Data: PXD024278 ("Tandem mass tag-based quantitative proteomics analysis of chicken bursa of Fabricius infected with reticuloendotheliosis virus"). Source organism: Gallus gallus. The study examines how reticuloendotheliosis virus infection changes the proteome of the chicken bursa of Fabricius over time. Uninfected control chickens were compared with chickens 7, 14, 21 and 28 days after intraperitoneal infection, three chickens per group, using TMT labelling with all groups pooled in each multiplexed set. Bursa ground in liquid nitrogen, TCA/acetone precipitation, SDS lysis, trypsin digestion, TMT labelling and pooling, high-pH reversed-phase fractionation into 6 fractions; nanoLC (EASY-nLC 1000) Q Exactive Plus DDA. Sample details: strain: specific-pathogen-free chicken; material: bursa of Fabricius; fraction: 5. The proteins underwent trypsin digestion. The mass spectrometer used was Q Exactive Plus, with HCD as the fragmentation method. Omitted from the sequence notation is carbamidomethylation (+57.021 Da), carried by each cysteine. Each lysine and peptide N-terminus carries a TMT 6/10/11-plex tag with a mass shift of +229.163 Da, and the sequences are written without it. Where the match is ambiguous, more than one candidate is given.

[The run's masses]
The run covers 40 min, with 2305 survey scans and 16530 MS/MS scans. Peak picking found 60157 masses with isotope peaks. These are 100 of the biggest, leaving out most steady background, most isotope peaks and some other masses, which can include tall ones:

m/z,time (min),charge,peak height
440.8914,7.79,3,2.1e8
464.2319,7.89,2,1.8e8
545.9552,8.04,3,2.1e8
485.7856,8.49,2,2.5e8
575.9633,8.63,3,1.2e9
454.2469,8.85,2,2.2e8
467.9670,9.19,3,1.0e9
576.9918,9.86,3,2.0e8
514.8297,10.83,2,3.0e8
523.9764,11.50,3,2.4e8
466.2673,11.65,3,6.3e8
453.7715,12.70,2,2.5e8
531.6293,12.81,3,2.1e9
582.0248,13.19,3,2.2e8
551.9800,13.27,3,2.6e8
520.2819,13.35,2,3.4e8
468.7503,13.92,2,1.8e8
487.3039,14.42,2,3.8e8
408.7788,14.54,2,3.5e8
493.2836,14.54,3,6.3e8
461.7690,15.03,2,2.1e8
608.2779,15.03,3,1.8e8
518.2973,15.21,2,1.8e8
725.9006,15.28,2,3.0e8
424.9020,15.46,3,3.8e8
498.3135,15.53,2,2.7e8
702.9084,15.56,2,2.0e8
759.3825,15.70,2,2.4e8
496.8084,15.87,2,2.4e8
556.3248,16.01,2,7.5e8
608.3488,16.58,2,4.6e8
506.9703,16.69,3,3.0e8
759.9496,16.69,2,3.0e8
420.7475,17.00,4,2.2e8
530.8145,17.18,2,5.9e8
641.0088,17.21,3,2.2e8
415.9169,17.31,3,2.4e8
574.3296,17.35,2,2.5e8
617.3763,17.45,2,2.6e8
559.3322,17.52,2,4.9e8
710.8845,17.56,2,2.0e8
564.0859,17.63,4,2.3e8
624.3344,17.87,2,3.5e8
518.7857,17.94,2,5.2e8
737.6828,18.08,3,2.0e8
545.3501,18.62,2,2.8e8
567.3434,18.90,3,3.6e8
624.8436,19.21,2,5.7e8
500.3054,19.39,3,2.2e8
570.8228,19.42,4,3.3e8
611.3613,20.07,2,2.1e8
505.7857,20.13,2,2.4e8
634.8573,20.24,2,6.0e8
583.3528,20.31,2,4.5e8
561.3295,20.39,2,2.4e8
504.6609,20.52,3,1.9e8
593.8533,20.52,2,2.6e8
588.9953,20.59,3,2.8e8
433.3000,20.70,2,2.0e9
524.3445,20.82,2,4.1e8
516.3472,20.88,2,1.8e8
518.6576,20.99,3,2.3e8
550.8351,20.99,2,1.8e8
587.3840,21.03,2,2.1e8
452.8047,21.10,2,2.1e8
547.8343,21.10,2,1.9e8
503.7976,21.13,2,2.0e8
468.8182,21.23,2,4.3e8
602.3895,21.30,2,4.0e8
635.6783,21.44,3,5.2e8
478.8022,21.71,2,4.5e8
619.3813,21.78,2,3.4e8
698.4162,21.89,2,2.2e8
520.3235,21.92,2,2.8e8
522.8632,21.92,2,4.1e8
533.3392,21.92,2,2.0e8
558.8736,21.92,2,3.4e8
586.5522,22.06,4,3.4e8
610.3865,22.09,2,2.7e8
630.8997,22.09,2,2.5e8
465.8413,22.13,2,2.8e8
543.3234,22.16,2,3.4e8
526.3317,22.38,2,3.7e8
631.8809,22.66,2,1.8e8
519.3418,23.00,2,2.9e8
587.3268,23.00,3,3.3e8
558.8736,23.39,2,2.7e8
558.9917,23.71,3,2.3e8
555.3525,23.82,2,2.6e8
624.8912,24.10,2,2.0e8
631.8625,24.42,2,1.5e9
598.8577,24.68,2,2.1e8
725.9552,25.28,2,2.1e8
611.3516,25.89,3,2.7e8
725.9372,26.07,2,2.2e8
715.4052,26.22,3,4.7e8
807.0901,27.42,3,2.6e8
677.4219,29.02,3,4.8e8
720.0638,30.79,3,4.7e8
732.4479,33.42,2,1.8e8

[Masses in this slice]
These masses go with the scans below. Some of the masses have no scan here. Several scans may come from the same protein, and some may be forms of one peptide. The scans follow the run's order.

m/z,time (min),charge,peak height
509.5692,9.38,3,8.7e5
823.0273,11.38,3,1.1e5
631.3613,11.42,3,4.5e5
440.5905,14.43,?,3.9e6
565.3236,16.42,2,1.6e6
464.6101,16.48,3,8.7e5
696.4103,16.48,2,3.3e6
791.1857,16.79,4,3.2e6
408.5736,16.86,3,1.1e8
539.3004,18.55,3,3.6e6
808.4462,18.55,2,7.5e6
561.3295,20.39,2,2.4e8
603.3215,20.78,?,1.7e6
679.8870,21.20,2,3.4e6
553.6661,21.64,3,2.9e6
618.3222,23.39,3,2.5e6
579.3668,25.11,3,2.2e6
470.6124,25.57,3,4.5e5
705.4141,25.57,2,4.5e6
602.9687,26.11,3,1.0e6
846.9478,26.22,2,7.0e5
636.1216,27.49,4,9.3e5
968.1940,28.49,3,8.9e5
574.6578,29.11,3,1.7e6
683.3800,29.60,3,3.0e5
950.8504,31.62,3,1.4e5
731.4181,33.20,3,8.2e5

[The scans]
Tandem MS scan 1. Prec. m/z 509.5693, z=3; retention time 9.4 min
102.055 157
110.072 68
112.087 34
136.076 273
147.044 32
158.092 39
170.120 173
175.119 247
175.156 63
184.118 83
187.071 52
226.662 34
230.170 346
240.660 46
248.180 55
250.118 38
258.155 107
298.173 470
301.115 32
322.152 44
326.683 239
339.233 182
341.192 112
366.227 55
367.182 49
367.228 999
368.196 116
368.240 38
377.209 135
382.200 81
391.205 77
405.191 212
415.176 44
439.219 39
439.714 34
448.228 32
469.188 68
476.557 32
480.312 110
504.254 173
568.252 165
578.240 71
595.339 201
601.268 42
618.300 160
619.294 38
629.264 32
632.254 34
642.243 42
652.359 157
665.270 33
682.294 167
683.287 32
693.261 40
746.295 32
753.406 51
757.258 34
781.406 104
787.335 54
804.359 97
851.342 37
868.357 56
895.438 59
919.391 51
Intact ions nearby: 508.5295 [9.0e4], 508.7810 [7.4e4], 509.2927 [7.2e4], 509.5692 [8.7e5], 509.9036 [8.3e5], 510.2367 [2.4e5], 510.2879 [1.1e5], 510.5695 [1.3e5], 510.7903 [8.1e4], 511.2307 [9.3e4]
Peak identities: 175.119 is y1 | 322.152 is y2 | 469.188 is y3 | 632.254 is y4 | 746.295 is y5 | 367.228 is b1 | 184.118 is b1^2+ | 480.312 is b2 | 240.660 is b2^2+ | 595.339 is b3 | 298.173 is b3^2+ | 652.359 is b4 | 326.683 is b4^2+ | 781.406 is b5 | 391.205 is b5^2+ | 895.438 is b6 | 448.228 is b6^2+ | 158.092 is y1-17 | 258.155 is y2-64 | 405.191 is y3-64 | 568.252 is y4-64 | 682.294 is y5-64 | 868.357 is y7-64 | 382.200 is b5-18^2+ | 439.219 is b6-18^2+ | 439.714 is b6-17^2+ | 339.233 is a1 | 753.406 is a5 | 187.071 is internal GE | 301.115 is internal GEN | 102.055 is Imm-E | 110.072 is Imm-H | 112.087 is Imm-R-17 | 136.076 is Imm-Y | 230.170 is cleaved tag
Best match: HLDGENYM[Oxidation]M[Oxidation]R
Certainty: 0.99

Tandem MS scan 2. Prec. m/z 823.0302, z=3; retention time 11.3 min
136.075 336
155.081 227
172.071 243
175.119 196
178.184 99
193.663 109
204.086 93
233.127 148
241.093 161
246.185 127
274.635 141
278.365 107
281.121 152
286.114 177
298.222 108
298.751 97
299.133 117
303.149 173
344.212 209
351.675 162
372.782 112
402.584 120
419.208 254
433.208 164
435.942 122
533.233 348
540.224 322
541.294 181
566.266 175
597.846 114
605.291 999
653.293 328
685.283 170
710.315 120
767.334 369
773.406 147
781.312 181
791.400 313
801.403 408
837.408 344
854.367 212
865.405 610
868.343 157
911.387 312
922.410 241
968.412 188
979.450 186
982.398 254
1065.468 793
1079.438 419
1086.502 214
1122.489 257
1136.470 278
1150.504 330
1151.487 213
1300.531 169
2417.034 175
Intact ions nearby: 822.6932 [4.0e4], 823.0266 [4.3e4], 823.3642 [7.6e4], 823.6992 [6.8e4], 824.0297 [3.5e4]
Peak identities: -
Best match: unidentified

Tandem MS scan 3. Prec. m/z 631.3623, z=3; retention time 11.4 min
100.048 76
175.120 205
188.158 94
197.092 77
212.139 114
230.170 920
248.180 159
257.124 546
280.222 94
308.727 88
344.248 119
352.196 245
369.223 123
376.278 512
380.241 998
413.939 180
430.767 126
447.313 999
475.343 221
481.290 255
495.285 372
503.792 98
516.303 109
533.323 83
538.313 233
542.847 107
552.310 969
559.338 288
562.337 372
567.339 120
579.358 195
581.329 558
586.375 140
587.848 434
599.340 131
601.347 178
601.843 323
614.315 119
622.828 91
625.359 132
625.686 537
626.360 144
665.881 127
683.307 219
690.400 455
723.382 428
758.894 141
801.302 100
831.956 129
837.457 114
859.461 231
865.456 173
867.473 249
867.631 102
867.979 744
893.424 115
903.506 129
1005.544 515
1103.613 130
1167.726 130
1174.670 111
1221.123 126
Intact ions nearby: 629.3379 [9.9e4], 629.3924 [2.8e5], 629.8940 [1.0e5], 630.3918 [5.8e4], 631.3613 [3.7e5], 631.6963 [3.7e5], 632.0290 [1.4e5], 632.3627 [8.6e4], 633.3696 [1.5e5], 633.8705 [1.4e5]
Peak identities: 376.278 is y1 | 447.313 is y2 | 562.337 is y3 | 690.400 is y4 | 903.506 is y6 | 380.241 is b3^2+ | 430.767 is b4^2+ | 495.285 is b5^2+ | 1103.613 is b6 | 552.310 is b6^2+ | 601.843 is b7^2+ | 665.881 is b8^2+ | 723.382 is b9^2+ | 758.894 is b10^2+ | 625.359 is precursor-18^3+ | 625.686 is precursor-17^3+ | 230.170 is cleaved tag
Best match: GKDTENVQDAK
Certainty: 0.99

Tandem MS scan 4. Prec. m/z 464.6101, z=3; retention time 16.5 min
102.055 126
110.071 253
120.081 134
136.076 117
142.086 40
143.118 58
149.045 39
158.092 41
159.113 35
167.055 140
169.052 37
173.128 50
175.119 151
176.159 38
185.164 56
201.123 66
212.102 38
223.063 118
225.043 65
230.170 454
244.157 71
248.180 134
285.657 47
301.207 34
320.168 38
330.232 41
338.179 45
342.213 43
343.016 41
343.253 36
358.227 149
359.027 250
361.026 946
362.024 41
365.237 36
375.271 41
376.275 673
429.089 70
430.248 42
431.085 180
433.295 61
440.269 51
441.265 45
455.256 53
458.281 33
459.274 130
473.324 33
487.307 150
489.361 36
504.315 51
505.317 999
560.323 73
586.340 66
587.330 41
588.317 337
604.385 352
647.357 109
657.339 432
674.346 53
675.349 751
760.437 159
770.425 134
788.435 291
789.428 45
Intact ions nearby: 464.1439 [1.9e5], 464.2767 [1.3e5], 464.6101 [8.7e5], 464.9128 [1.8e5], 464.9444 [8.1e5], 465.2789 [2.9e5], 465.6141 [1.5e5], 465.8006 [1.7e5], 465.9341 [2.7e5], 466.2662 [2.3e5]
Peak identities: 376.275 is y1 | 505.317 is y2 | 604.385 is y3 | 358.227 is b1 | 459.274 is b2 | 588.317 is b3 | 675.349 is b4 | 788.435 is b5 | 487.307 is y2-18 | 244.157 is y2-18^2+ | 441.265 is b2-18 | 657.339 is b4-18 | 770.425 is b5-18 | 330.232 is a1 | 560.323 is a3 | 647.357 is a4 | 760.437 is a5 | 173.128 is internal SL-28 | 201.123 is internal SL | 102.055 is Imm-E | 230.170 is cleaved tag
Best match: QTESLVEK
Certainty: 0.99

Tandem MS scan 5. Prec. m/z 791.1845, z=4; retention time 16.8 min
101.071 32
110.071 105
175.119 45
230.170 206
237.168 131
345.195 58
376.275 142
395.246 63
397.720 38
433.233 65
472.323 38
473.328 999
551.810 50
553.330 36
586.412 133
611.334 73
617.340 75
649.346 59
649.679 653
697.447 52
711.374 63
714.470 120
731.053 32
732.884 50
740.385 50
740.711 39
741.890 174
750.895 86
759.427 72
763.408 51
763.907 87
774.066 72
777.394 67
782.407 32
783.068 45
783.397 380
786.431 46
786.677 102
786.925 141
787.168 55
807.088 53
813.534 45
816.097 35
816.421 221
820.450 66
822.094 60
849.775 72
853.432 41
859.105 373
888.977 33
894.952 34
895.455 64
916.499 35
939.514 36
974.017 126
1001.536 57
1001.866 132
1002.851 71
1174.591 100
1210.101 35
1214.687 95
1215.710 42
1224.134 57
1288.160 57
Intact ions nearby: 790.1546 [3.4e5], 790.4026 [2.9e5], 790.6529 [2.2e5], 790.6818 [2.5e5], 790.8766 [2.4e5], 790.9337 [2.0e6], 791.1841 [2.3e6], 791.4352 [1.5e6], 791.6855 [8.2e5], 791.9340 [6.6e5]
Peak identities: 376.275 is y1 | 473.328 is y2 | 237.168 is y2^2+ | 586.412 is y3 | 714.470 is y4 | 813.534 is y5 | 1214.687 is y9 | 939.514 is y19^3+ | 345.195 is b1 | 395.246 is b3^2+ | 551.810 is b6^2+ | 916.499 is b10^2+ | 611.334 is b10^3+ | 974.017 is b11^2+ | 649.679 is b11^3+ | 711.374 is b13^3+ | 740.385 is b14^3+ | 1174.591 is b15^2+ | 783.397 is b15^3+ | 1224.134 is b16^2+ | 816.421 is b16^3+ | 1288.160 is b17^2+ | 859.105 is b17^3+ | 697.447 is y4-17 | 786.431 is precursor-18^4+ | 786.677 is precursor-17^4+ | 101.071 is Imm-Q | 230.170 is cleaved tag | 786.925 is precursor-17^4+ isotope
Best match: DSKPSEENKEN[Deamidated]GQSEVQLPK at M+1
Certainty: 0.85

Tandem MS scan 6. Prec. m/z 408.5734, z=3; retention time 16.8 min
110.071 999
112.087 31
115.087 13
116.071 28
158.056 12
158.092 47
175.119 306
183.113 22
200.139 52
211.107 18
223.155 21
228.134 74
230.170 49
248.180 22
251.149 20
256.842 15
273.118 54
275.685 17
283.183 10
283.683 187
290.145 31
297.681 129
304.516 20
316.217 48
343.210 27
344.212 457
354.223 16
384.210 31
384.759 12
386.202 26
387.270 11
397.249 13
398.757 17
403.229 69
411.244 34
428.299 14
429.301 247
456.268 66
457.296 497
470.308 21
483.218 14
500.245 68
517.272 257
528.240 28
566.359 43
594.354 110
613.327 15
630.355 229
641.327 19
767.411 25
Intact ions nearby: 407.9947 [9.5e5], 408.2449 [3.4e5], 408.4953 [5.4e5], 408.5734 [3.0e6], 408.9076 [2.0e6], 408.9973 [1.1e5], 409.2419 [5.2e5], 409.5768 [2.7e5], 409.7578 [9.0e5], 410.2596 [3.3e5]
Peak identities: 175.119 is y1 | 387.270 is y3 | 630.355 is y5 | 767.411 is y6 | 384.210 is y6^2+ | 457.296 is b2 | 594.354 is b3 | 297.681 is b3^2+ | 158.092 is y1-17 | 613.327 is y5-17 | 429.301 is a2 | 566.359 is a3 | 200.139 is internal NI-28 | 228.134 is internal NI | 110.071 is Imm-H | 112.087 is Imm-R-17 | 230.170 is cleaved tag
Best match: LNHENIVR
Certainty: 0.90

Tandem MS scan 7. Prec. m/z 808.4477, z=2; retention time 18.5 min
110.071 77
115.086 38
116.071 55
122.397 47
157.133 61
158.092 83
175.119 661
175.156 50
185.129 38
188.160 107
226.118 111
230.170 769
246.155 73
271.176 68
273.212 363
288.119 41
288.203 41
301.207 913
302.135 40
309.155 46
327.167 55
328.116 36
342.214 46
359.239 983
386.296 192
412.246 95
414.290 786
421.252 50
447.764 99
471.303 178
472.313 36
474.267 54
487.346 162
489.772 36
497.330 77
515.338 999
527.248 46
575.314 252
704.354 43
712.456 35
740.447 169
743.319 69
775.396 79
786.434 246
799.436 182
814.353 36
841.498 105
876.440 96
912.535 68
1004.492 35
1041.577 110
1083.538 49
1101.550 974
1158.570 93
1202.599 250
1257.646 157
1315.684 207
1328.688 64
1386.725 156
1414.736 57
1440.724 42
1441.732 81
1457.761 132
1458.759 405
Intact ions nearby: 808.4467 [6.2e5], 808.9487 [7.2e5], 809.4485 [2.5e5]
Peak identities: 175.119 is y1 | 288.203 is y2 | 359.239 is y3 | 474.267 is y4 | 575.314 is y5 | 704.354 is y6 | 775.396 is y7 | 876.440 is y8 | 1004.492 is y9 | 1101.550 is y10 | 1202.599 is y11 | 1315.684 is y12 | 301.207 is b1 | 414.290 is b2 | 515.338 is b3 | 740.447 is b5 | 841.498 is b6 | 912.535 is b7 | 1041.577 is b8 | 1257.646 is b10 | 1328.688 is b11 | 158.092 is y1-17 | 271.176 is y2-17 | 342.214 is y3-17 | 1083.538 is y10-18 | 497.330 is b3-18 | 273.212 is a1 | 386.296 is a2 | 487.346 is a3 | 712.456 is a5 | 799.436 is precursor-18^2+ | 157.133 is internal AI-28 | 185.129 is internal AI | 226.118 is internal PQ | 288.119 is internal TDA | 302.135 is internal TAE | 309.155 is internal TPQ-18 | 327.167 is internal TPQ | 527.248 is internal PQTAE | 230.170 is cleaved tag
Best match: ALTPQTAETDAIR
Certainty: 0.99

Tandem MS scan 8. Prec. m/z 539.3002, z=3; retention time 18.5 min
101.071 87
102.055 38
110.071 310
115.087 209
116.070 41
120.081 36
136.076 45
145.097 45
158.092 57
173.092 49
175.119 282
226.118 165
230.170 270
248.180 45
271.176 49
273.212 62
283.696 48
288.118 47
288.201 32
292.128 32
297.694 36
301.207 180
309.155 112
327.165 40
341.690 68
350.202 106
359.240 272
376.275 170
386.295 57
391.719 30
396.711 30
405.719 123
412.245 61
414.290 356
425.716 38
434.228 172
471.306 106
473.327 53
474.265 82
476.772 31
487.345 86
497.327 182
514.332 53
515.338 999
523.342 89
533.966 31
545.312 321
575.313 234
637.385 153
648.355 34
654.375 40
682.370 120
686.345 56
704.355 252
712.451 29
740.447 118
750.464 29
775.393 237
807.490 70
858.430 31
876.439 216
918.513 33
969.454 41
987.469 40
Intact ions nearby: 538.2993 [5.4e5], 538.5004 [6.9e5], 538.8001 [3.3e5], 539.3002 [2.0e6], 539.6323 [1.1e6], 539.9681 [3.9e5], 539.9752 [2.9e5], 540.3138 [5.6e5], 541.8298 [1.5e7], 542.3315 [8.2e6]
The same neutral mass as scan 7, at another charge and at about the same time. The peaks in common include that scan's y1, y2, y3, y4, y5, y6, y7 and y8.
Peak identities: 175.119 is y1 | 288.201 is y2 | 359.240 is y3 | 474.265 is y4 | 575.313 is y5 | 704.355 is y6 | 775.393 is y7 | 876.439 is y8 | 301.207 is b1 | 414.290 is b2 | 515.338 is b3 | 740.447 is b5 | 158.092 is y1-17 | 271.176 is y2-17 | 686.345 is y6-18 | 858.430 is y8-18 | 987.469 is y9-17 | 497.327 is b3-18 | 273.212 is a1 | 386.295 is a2 | 487.345 is a3 | 712.451 is a5 | 145.097 is internal TA-28 | 173.092 is internal TA | 226.118 is internal PQ | 288.118 is internal TDA | 309.155 is internal TPQ-18 | 327.165 is internal TPQ | 101.071 is Imm-Q | 102.055 is Imm-E | 230.170 is cleaved tag
Best match: ALTPQTAETDAIR
Certainty: 0.99

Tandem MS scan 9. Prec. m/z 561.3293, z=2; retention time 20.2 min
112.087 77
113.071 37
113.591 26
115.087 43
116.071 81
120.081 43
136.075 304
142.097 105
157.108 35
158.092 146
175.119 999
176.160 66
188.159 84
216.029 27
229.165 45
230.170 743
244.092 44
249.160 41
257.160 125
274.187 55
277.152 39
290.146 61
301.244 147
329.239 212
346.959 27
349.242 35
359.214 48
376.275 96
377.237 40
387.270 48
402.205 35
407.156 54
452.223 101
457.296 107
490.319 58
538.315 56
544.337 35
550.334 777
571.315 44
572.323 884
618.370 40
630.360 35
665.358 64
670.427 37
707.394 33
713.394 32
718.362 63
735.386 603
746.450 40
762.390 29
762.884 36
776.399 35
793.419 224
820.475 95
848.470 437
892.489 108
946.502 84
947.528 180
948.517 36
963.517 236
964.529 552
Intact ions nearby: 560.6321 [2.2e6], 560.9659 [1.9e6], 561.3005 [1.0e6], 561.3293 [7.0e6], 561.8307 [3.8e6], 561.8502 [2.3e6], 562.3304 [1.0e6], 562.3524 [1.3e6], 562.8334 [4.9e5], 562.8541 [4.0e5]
Peak identities: 175.119 is y1 | 274.187 is y2 | 387.270 is y3 | 550.334 is y4 | 665.358 is y5 | 793.419 is y6 | 329.239 is b1 | 457.296 is b2 | 572.323 is b3 | 735.386 is b4 | 848.470 is b5 | 157.108 is y1-18 | 158.092 is y1-17 | 257.160 is y2-17 | 776.399 is y6-17 | 718.362 is b4-17 | 301.244 is a1 | 707.394 is a4 | 820.475 is a5 | 244.092 is internal QD | 249.160 is internal YL-28 | 277.152 is internal YL | 407.156 is internal QDY | 112.087 is Imm-R-17 | 136.075 is Imm-Y | 230.170 is cleaved tag
Best match: VQDYLVR
Certainty: 0.99

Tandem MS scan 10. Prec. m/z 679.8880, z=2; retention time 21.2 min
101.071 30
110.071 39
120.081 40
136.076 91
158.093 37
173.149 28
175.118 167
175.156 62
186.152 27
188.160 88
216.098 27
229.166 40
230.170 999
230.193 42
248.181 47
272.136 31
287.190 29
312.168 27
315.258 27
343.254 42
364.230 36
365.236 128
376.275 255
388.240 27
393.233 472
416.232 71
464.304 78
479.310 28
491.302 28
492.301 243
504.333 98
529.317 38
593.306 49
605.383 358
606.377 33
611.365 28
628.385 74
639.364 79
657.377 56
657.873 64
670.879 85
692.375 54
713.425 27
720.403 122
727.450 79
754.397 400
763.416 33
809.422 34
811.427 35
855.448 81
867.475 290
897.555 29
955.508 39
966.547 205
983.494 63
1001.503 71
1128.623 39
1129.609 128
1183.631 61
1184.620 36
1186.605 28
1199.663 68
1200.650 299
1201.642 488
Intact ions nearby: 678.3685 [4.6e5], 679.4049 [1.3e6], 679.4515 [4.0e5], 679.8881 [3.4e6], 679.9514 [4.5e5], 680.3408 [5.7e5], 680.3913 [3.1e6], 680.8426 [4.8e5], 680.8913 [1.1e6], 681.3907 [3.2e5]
Peak identities: 376.275 is y1 | 504.333 is y2 | 605.383 is y3 | 720.403 is y4 | 867.475 is y5 | 966.547 is y6 | 393.233 is b1 | 492.301 is b2 | 639.364 is b3 | 754.397 is b4 | 855.448 is b5 | 983.494 is b6 | 365.236 is a1 | 464.304 is a2 | 955.508 is a6 | 670.879 is precursor-18^2+ | 101.071 is Imm-Q | 120.081 is Imm-F | 136.076 is Imm-Y | 230.170 is cleaved tag
Best match: YVFDTQK
Certainty: 0.99

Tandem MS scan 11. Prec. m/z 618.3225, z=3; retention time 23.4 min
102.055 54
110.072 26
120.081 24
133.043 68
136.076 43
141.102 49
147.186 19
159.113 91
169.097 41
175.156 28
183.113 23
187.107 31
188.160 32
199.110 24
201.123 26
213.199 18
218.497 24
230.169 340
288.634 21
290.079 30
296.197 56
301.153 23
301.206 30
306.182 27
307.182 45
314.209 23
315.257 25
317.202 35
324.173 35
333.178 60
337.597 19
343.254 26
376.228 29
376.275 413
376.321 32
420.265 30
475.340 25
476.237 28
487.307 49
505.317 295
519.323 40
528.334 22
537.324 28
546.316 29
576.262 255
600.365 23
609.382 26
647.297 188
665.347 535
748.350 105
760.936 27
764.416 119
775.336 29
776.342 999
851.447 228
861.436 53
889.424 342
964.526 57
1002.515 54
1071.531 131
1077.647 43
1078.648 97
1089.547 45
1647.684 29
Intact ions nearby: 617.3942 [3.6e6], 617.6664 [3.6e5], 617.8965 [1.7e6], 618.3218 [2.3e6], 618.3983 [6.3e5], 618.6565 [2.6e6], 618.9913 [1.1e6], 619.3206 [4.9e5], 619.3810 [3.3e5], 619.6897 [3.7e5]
Peak identities: 376.275 is y1 | 505.317 is y2 | 665.347 is y3 | 333.178 is y3^2+ | 764.416 is y4 | 851.447 is y5 | 964.526 is y6 | 301.206 is b1 | 576.262 is b3 | 647.297 is b4 | 776.342 is b5 | 889.424 is b6 | 1002.515 is b7 | 1089.547 is b8 | 487.307 is y2-18 | 324.173 is y3-18^2+ | 1071.531 is b8-18 | 748.350 is a5 | 861.436 is a6 | 159.113 is internal SV-28 | 169.097 is internal SV-18 | 183.113 is internal LS-18 | 187.107 is internal SV | 201.123 is internal LS | 290.079 is internal CE | 296.197 is internal ILS-18 | 314.209 is internal ILS | 102.055 is Imm-E | 133.043 is Imm-C(cam) | 230.169 is cleaved tag
Best match: ACDAEILSVCEK
Certainty: 0.99

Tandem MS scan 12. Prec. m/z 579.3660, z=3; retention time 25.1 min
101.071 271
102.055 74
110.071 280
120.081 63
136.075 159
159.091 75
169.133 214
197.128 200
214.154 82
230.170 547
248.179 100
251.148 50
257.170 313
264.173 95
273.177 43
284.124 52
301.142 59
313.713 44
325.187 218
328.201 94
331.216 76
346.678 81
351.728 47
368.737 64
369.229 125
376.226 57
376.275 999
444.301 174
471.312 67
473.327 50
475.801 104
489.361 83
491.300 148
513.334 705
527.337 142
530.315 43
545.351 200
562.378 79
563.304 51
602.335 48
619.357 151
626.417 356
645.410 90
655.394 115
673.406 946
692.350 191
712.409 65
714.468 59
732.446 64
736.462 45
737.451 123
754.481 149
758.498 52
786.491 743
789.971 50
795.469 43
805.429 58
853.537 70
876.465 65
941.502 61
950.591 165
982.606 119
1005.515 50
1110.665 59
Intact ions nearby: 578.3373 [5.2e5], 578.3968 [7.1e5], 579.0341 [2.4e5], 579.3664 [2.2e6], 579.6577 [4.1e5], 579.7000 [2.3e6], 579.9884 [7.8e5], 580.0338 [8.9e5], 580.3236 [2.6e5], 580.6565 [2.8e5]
Peak identities: 376.275 is y1 | 513.334 is y2 | 257.170 is y2^2+ | 626.417 is y3 | 313.713 is y3^2+ | 754.481 is y4 | 853.537 is y5 | 950.591 is y6 | 475.801 is y6^2+ | 331.216 is b1 | 444.301 is b2 | 545.351 is b3 | 673.406 is b4 | 786.491 is b5 | 982.606 is b7 | 1110.665 is b8 | 736.462 is y4-18 | 737.451 is y4-17 | 369.229 is y4-17^2+ | 527.337 is b3-18 | 655.394 is b4-18 | 645.410 is a4 | 758.498 is a5 | 169.133 is internal PV-28 | 197.128 is internal PV | 251.148 is internal LH | 325.187 is internal PVQ | 101.071 is Imm-Q | 110.071 is Imm-H | 230.170 is cleaved tag
Best match: TITQLPVQLHK
Certainty: 0.99

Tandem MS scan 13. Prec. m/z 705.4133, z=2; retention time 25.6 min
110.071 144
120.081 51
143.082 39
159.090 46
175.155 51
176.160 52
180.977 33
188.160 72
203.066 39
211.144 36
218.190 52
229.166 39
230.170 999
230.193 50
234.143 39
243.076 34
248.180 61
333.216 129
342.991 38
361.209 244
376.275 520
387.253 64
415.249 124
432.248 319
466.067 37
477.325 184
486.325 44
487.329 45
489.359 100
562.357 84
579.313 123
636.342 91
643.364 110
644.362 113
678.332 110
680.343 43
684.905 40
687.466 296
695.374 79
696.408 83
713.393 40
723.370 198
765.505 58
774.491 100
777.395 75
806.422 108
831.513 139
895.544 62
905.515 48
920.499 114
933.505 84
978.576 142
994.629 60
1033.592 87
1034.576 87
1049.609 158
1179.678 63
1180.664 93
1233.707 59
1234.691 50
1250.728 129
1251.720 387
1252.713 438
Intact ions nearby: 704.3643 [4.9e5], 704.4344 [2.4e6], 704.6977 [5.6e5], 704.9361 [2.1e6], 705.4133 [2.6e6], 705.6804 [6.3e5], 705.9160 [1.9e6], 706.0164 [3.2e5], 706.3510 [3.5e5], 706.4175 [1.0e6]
Peak identities: 376.275 is y1 | 477.325 is y2 | 687.466 is y4 | 774.491 is y5 | 831.513 is y6 | 978.576 is y7 | 1049.609 is y8 | 361.209 is b1 | 432.248 is b2 | 579.313 is b3 | 636.342 is b4 | 723.370 is b5 | 933.505 is b7 | 333.216 is a1 | 695.374 is a5 | 905.515 is a7 | 696.408 is precursor-18^2+ | 120.081 is Imm-F | 230.170 is cleaved tag
Best match: MAFGSPITK
Certainty: 0.99

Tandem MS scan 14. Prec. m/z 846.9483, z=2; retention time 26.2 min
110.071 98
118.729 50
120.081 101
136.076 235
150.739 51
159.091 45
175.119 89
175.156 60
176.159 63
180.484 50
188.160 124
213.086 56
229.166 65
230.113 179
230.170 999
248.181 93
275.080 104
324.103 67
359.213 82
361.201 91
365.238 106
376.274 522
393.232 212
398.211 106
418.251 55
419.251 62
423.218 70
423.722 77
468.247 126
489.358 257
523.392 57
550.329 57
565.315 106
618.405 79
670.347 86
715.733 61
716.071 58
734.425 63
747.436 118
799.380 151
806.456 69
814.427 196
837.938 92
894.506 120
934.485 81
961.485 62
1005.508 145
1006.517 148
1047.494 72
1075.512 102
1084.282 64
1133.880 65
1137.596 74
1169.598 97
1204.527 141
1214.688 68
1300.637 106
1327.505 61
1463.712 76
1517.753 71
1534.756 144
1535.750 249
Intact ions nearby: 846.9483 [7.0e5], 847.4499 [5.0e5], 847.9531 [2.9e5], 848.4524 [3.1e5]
Peak identities: 376.274 is y1 | 489.358 is y2 | 618.405 is y3 | 747.436 is y4 | 894.506 is y5 | 1137.596 is y7 | 1300.637 is y8 | 393.232 is b1 | 670.347 is b3 | 799.380 is b4 | 1075.512 is b6 | 1204.527 is b7 | 1006.517 is y6-17 | 365.238 is a1 | 1047.494 is a6 | 837.938 is precursor-18^2+ | 120.081 is Imm-F | 136.076 is Imm-Y | 230.170 is cleaved tag
Best match: YYNEFEELK
Certainty: 0.99

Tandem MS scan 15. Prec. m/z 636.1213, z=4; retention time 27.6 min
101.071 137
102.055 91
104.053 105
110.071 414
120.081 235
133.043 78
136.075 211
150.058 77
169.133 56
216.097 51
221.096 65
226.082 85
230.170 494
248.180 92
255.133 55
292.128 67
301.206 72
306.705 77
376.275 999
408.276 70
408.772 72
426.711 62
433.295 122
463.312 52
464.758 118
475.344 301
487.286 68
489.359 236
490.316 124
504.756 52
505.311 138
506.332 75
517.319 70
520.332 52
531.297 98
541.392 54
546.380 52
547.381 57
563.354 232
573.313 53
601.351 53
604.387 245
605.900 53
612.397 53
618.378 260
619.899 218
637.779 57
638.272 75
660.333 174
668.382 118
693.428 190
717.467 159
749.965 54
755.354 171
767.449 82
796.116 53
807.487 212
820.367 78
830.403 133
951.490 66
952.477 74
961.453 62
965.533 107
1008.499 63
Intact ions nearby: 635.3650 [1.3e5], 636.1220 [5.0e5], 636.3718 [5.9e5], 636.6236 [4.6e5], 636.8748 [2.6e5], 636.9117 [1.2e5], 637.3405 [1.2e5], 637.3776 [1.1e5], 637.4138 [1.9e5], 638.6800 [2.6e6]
Peak identities: 376.275 is y1 | 475.344 is y2 | 612.397 is y3 | 306.705 is y3^2+ | 464.758 is y6^2+ | 408.276 is b3^2+ | 506.332 is b5^2+ | 563.354 is b6^2+ | 619.899 is b7^2+ | 693.428 is b8^2+ | 749.965 is b9^2+ | 807.487 is b10^2+ | 965.533 is b13^2+ | 110.071 is Imm-H | 120.081 is Imm-F | 230.170 is cleaved tag
Best match: DLKPVNIFLDSNDHVK
Certainty: 0.99

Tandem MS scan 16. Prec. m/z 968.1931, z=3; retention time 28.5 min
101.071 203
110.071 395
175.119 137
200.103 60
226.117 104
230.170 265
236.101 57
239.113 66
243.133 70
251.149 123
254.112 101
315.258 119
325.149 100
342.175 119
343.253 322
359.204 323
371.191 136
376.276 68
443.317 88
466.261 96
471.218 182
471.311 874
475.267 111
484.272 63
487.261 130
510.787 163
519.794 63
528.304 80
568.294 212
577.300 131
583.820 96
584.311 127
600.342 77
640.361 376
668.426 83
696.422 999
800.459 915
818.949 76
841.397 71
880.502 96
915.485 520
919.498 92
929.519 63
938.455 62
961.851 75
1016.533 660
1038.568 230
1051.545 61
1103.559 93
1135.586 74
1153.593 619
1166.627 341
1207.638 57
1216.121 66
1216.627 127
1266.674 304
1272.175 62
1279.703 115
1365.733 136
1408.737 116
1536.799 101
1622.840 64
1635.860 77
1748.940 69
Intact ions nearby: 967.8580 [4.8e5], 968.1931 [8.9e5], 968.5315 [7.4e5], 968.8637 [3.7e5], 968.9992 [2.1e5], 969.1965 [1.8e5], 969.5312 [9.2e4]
Peak identities: 175.119 is y1 | 359.204 is y3 | 487.261 is y4 | 600.342 is y5 | 800.459 is y7 | 915.485 is y8 | 1016.533 is y9 | 1153.593 is y10 | 577.300 is y10^2+ | 1266.674 is y11 | 1365.733 is y12 | 1622.840 is y14 | 1103.559 is y20^2+ | 1216.121 is y22^2+ | 343.253 is b1 | 471.311 is b2 | 696.422 is b4 | 880.502 is b6 | 1038.568 is b8 | 1166.627 is b9 | 1279.703 is b10 | 1408.737 is b11 | 1536.799 is b12 | 1635.860 is b13 | 1748.940 is b14 | 1051.545 is b17^2+ | 1272.175 is b21^2+ | 342.175 is y3-17 | 1135.586 is y10-18 | 568.294 is y10-18^2+ | 1207.638 is y22-17^2+ | 315.258 is a1 | 443.317 is a2 | 668.426 is a4 | 961.851 is precursor-18^3+ | 200.103 is internal AQ | 226.117 is internal QP | 239.113 is internal HT | 243.133 is internal LE | 251.149 is internal LH | 371.191 is internal QLE | 471.218 is internal PSSAQ | 101.071 is Imm-Q | 110.071 is Imm-H | 230.170 is cleaved tag | 1216.627 is y22^2+ isotope
Best match: LQPQPSSAQLEQVLHTN[Deamidated]SLLQPSR at M+1
Certainty: 0.90

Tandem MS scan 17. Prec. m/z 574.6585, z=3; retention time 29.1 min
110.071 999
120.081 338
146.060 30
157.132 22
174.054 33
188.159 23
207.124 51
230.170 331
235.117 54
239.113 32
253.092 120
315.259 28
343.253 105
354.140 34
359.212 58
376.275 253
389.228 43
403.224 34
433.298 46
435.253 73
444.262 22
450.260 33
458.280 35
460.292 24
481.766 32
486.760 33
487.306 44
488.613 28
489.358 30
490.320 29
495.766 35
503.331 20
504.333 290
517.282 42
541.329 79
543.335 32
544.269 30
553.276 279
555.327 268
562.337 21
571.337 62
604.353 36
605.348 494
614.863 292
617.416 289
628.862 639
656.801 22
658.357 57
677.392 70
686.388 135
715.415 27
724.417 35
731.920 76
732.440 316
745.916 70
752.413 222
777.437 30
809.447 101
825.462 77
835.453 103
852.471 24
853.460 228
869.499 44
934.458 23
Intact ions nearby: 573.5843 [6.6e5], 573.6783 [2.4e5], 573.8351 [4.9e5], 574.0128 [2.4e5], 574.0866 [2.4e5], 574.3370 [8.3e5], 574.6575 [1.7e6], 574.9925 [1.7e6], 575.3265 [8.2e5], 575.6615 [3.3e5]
Peak identities: 376.275 is y1 | 504.333 is y2 | 617.416 is y3 | 732.440 is y4 | 869.499 is y5 | 435.253 is y5^2+ | 343.253 is b1 | 490.320 is b2 | 605.348 is b3 | 752.413 is b4 | 853.460 is b5 | 495.766 is b6^2+ | 553.276 is b7^2+ | 487.306 is y2-17 | 715.415 is y4-17 | 852.471 is y5-17 | 835.453 is b5-18 | 486.760 is b6-18^2+ | 544.269 is b7-18^2+ | 315.259 is a1 | 724.417 is a4 | 825.462 is a5 | 239.113 is internal TH | 253.092 is internal HD | 354.140 is internal THD | 110.071 is Imm-H | 120.081 is Imm-F | 230.170 is cleaved tag
Best match: LFDFTHDLQK
Certainty: 0.99

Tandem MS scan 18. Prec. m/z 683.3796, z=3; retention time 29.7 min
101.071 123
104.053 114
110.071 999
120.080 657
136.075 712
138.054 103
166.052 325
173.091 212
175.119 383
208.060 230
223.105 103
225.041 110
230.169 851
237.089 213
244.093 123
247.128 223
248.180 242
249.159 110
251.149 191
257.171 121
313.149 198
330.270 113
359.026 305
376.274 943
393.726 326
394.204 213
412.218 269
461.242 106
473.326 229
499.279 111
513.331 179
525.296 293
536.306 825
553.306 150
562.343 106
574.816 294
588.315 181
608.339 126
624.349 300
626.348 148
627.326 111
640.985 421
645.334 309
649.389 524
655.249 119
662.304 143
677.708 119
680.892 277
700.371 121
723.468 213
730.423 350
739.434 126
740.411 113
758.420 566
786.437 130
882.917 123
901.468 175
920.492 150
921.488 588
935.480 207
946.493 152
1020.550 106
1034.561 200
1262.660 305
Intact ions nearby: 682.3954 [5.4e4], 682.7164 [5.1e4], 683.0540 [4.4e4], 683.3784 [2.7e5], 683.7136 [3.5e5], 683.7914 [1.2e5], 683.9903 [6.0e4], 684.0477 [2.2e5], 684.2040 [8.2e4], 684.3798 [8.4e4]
Peak identities: 376.274 is y1 | 536.306 is y2 | 649.389 is y3 | 786.437 is y4 | 393.726 is y4^2+ | 901.468 is y5 | 645.334 is b4 | 758.420 is b5 | 921.488 is b6 | 1034.561 is b7 | 1262.660 is b9 | 700.371 is b10^2+ | 499.279 is y6-17^2+ | 627.326 is b4-18 | 740.411 is b5-18 | 730.423 is a5 | 677.708 is precursor-17^3+ | 173.091 is internal AT | 251.149 is internal HL | 101.071 is Imm-Q | 110.071 is Imm-H | 136.075 is Imm-Y | 230.169 is cleaved tag
Best match: DQATLYLLDHLCK
Certainty: 0.99

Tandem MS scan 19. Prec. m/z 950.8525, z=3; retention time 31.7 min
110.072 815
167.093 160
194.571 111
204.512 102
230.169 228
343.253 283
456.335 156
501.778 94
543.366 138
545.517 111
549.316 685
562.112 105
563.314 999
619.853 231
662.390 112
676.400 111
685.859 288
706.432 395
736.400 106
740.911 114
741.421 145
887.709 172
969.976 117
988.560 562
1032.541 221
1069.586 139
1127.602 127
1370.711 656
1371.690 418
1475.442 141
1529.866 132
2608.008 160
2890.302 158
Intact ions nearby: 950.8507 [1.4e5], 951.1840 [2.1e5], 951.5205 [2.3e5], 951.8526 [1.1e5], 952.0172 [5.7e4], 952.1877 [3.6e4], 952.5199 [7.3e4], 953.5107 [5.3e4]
Peak identities: 662.390 is y6 | 1032.541 is y9 | 1370.711 is y13 | 685.859 is y13^2+ | 343.253 is b1 | 456.335 is b2 | 543.366 is b3 | 706.432 is b4 | 988.560 is b8 | 563.314 is b9^2+ | 619.853 is b10^2+ | 676.400 is b11^2+ | 740.911 is b12^2+ | 110.072 is Imm-H | 230.169 is cleaved tag
Best match: LLSYPGAGHLIEPPGSPLCSISSLR
Certainty: 0.90

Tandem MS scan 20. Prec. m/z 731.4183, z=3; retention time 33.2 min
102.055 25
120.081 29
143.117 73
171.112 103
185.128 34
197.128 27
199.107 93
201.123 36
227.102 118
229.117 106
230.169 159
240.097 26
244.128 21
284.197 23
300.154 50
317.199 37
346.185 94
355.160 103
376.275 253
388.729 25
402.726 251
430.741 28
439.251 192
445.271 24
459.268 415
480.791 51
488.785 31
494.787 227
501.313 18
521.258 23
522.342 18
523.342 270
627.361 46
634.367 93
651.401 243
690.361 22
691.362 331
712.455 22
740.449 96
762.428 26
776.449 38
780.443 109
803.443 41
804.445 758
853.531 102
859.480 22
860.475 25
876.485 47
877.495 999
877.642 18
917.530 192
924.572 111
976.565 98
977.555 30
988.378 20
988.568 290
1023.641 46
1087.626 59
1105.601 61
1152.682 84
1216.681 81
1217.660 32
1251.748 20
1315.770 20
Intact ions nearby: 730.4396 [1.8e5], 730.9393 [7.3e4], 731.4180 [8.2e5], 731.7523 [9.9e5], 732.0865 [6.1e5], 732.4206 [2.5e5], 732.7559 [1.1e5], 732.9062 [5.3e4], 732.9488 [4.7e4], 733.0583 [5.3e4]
Peak identities: 376.275 is y1 | 523.342 is y2 | 651.401 is y3 | 780.443 is y4 | 877.495 is y5 | 439.251 is y5^2+ | 976.565 is y6 | 488.785 is y6^2+ | 1105.601 is y7 | 521.258 is b3 | 691.362 is b5 | 804.445 is b6 | 917.530 is b7 | 988.568 is b8 | 1087.626 is b9 | 1216.681 is b10 | 762.428 is y4-18 | 859.480 is y5-18 | 860.475 is y5-17 | 430.741 is y5-17^2+ | 627.361 is b5-64 | 740.449 is b6-64 | 853.531 is b7-64 | 924.572 is b8-64 | 1023.641 is b9-64 | 1152.682 is b10-64 | 1251.748 is b11-64 | 776.449 is a6 | 143.117 is internal LG-28 | 171.112 is internal LG | 185.128 is internal LA | 197.128 is internal VP | 199.107 is internal PE-28 | 201.123 is internal SL | 227.102 is internal PE | 229.117 is internal VE | 284.197 is internal LGL | 300.154 is internal AVE | 355.160 is internal PEQ | 102.055 is Imm-E | 120.081 is Imm-F | 230.169 is cleaved tag
Best match: M[Oxidation]GSLGLLAVEVPEQFK
Certainty: 0.99

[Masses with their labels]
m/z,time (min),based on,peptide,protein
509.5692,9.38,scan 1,HLDGENYM[Oxidation]M[Oxidation]R,NCAPD2
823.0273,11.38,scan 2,unknown,-
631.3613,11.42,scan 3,GKDTENVQDAK,EPG5
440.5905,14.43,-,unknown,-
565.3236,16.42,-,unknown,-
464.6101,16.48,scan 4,QTESLVEK,NCAPD2
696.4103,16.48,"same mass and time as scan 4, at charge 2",QTESLVEK,NCAPD2
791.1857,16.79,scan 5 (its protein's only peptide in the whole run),DSKPSEENKEN[Deamidated]GQSEVQLPK at M+1,EEFSEC (rests on one peptide)
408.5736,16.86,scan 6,LNHENIVR,EIF2AK4
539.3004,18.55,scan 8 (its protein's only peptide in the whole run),ALTPQTAETDAIR,TSSC1 (rests on one peptide)
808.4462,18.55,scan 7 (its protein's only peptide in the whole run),ALTPQTAETDAIR,TSSC1 (rests on one peptide)
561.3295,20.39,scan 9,VQDYLVR,GTPBP1
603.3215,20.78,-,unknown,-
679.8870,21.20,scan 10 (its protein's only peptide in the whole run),YVFDTQK,EEFSEC (rests on one peptide)
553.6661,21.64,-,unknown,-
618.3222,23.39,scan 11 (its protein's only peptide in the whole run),ACDAEILSVCEK,FAAHL (rests on one peptide)
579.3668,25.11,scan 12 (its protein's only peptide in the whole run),TITQLPVQLHK,CDCP1 (rests on one peptide)
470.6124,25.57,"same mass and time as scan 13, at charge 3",MAFGSPITK,ACADS
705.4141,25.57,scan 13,MAFGSPITK,ACADS
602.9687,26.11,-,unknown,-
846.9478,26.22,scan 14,YYNEFEELK,EIF2AK4
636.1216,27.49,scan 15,DLKPVNIFLDSNDHVK,EIF2AK4
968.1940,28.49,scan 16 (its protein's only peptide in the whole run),LQPQPSSAQLEQVLHTN[Deamidated]SLLQPSR at M+1,ESYT1 (rests on one peptide)
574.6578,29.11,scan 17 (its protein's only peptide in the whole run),LFDFTHDLQK,UTP6 (rests on one peptide)
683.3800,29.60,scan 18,DQATLYLLDHLCK,EPG5
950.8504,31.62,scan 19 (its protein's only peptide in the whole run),LLSYPGAGHLIEPPGSPLCSISSLR,BAAT (rests on one peptide)
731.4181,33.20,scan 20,M[Oxidation]GSLGLLAVEVPEQFK,ACADS

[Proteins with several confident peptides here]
- Scans 1 and 4: 2 peptides of Condensin complex subunit 1 (NCAPD2, A0A8V0ZNH5). These scans cover residues 324-333 and 1207-1214 of its 1411 residues.
- Scans 3 and 18: 2 peptides of Ectopic P-granules 5 autophagy tethering factor (EPG5, A0A8V0YD01). These scans cover residues 167-177 and 1159-1171 of its 2584 residues.
- Scans 5 and 10: 2 peptides of Selenocysteine-specific elongation factor (EEFSEC, A0A3Q3AKC4). These scans cover residues 373-392 and 567-573 of its 578 residues.
- Scans 6, 14 and 15: 3 peptides of eIF-2-alpha kinase GCN2 (EIF2AK4, A0A8V0ZWC7). These scans cover residues 597-605, 643-650 and 821-836 of its 1606 residues.
- Scans 13 and 20: 2 peptides of Short-chain specific acyl-CoA dehydrogenase, mitochondrial (ACADS, Q5ZL56). These scans cover residues 78-93 and 302-310 of its 416 residues.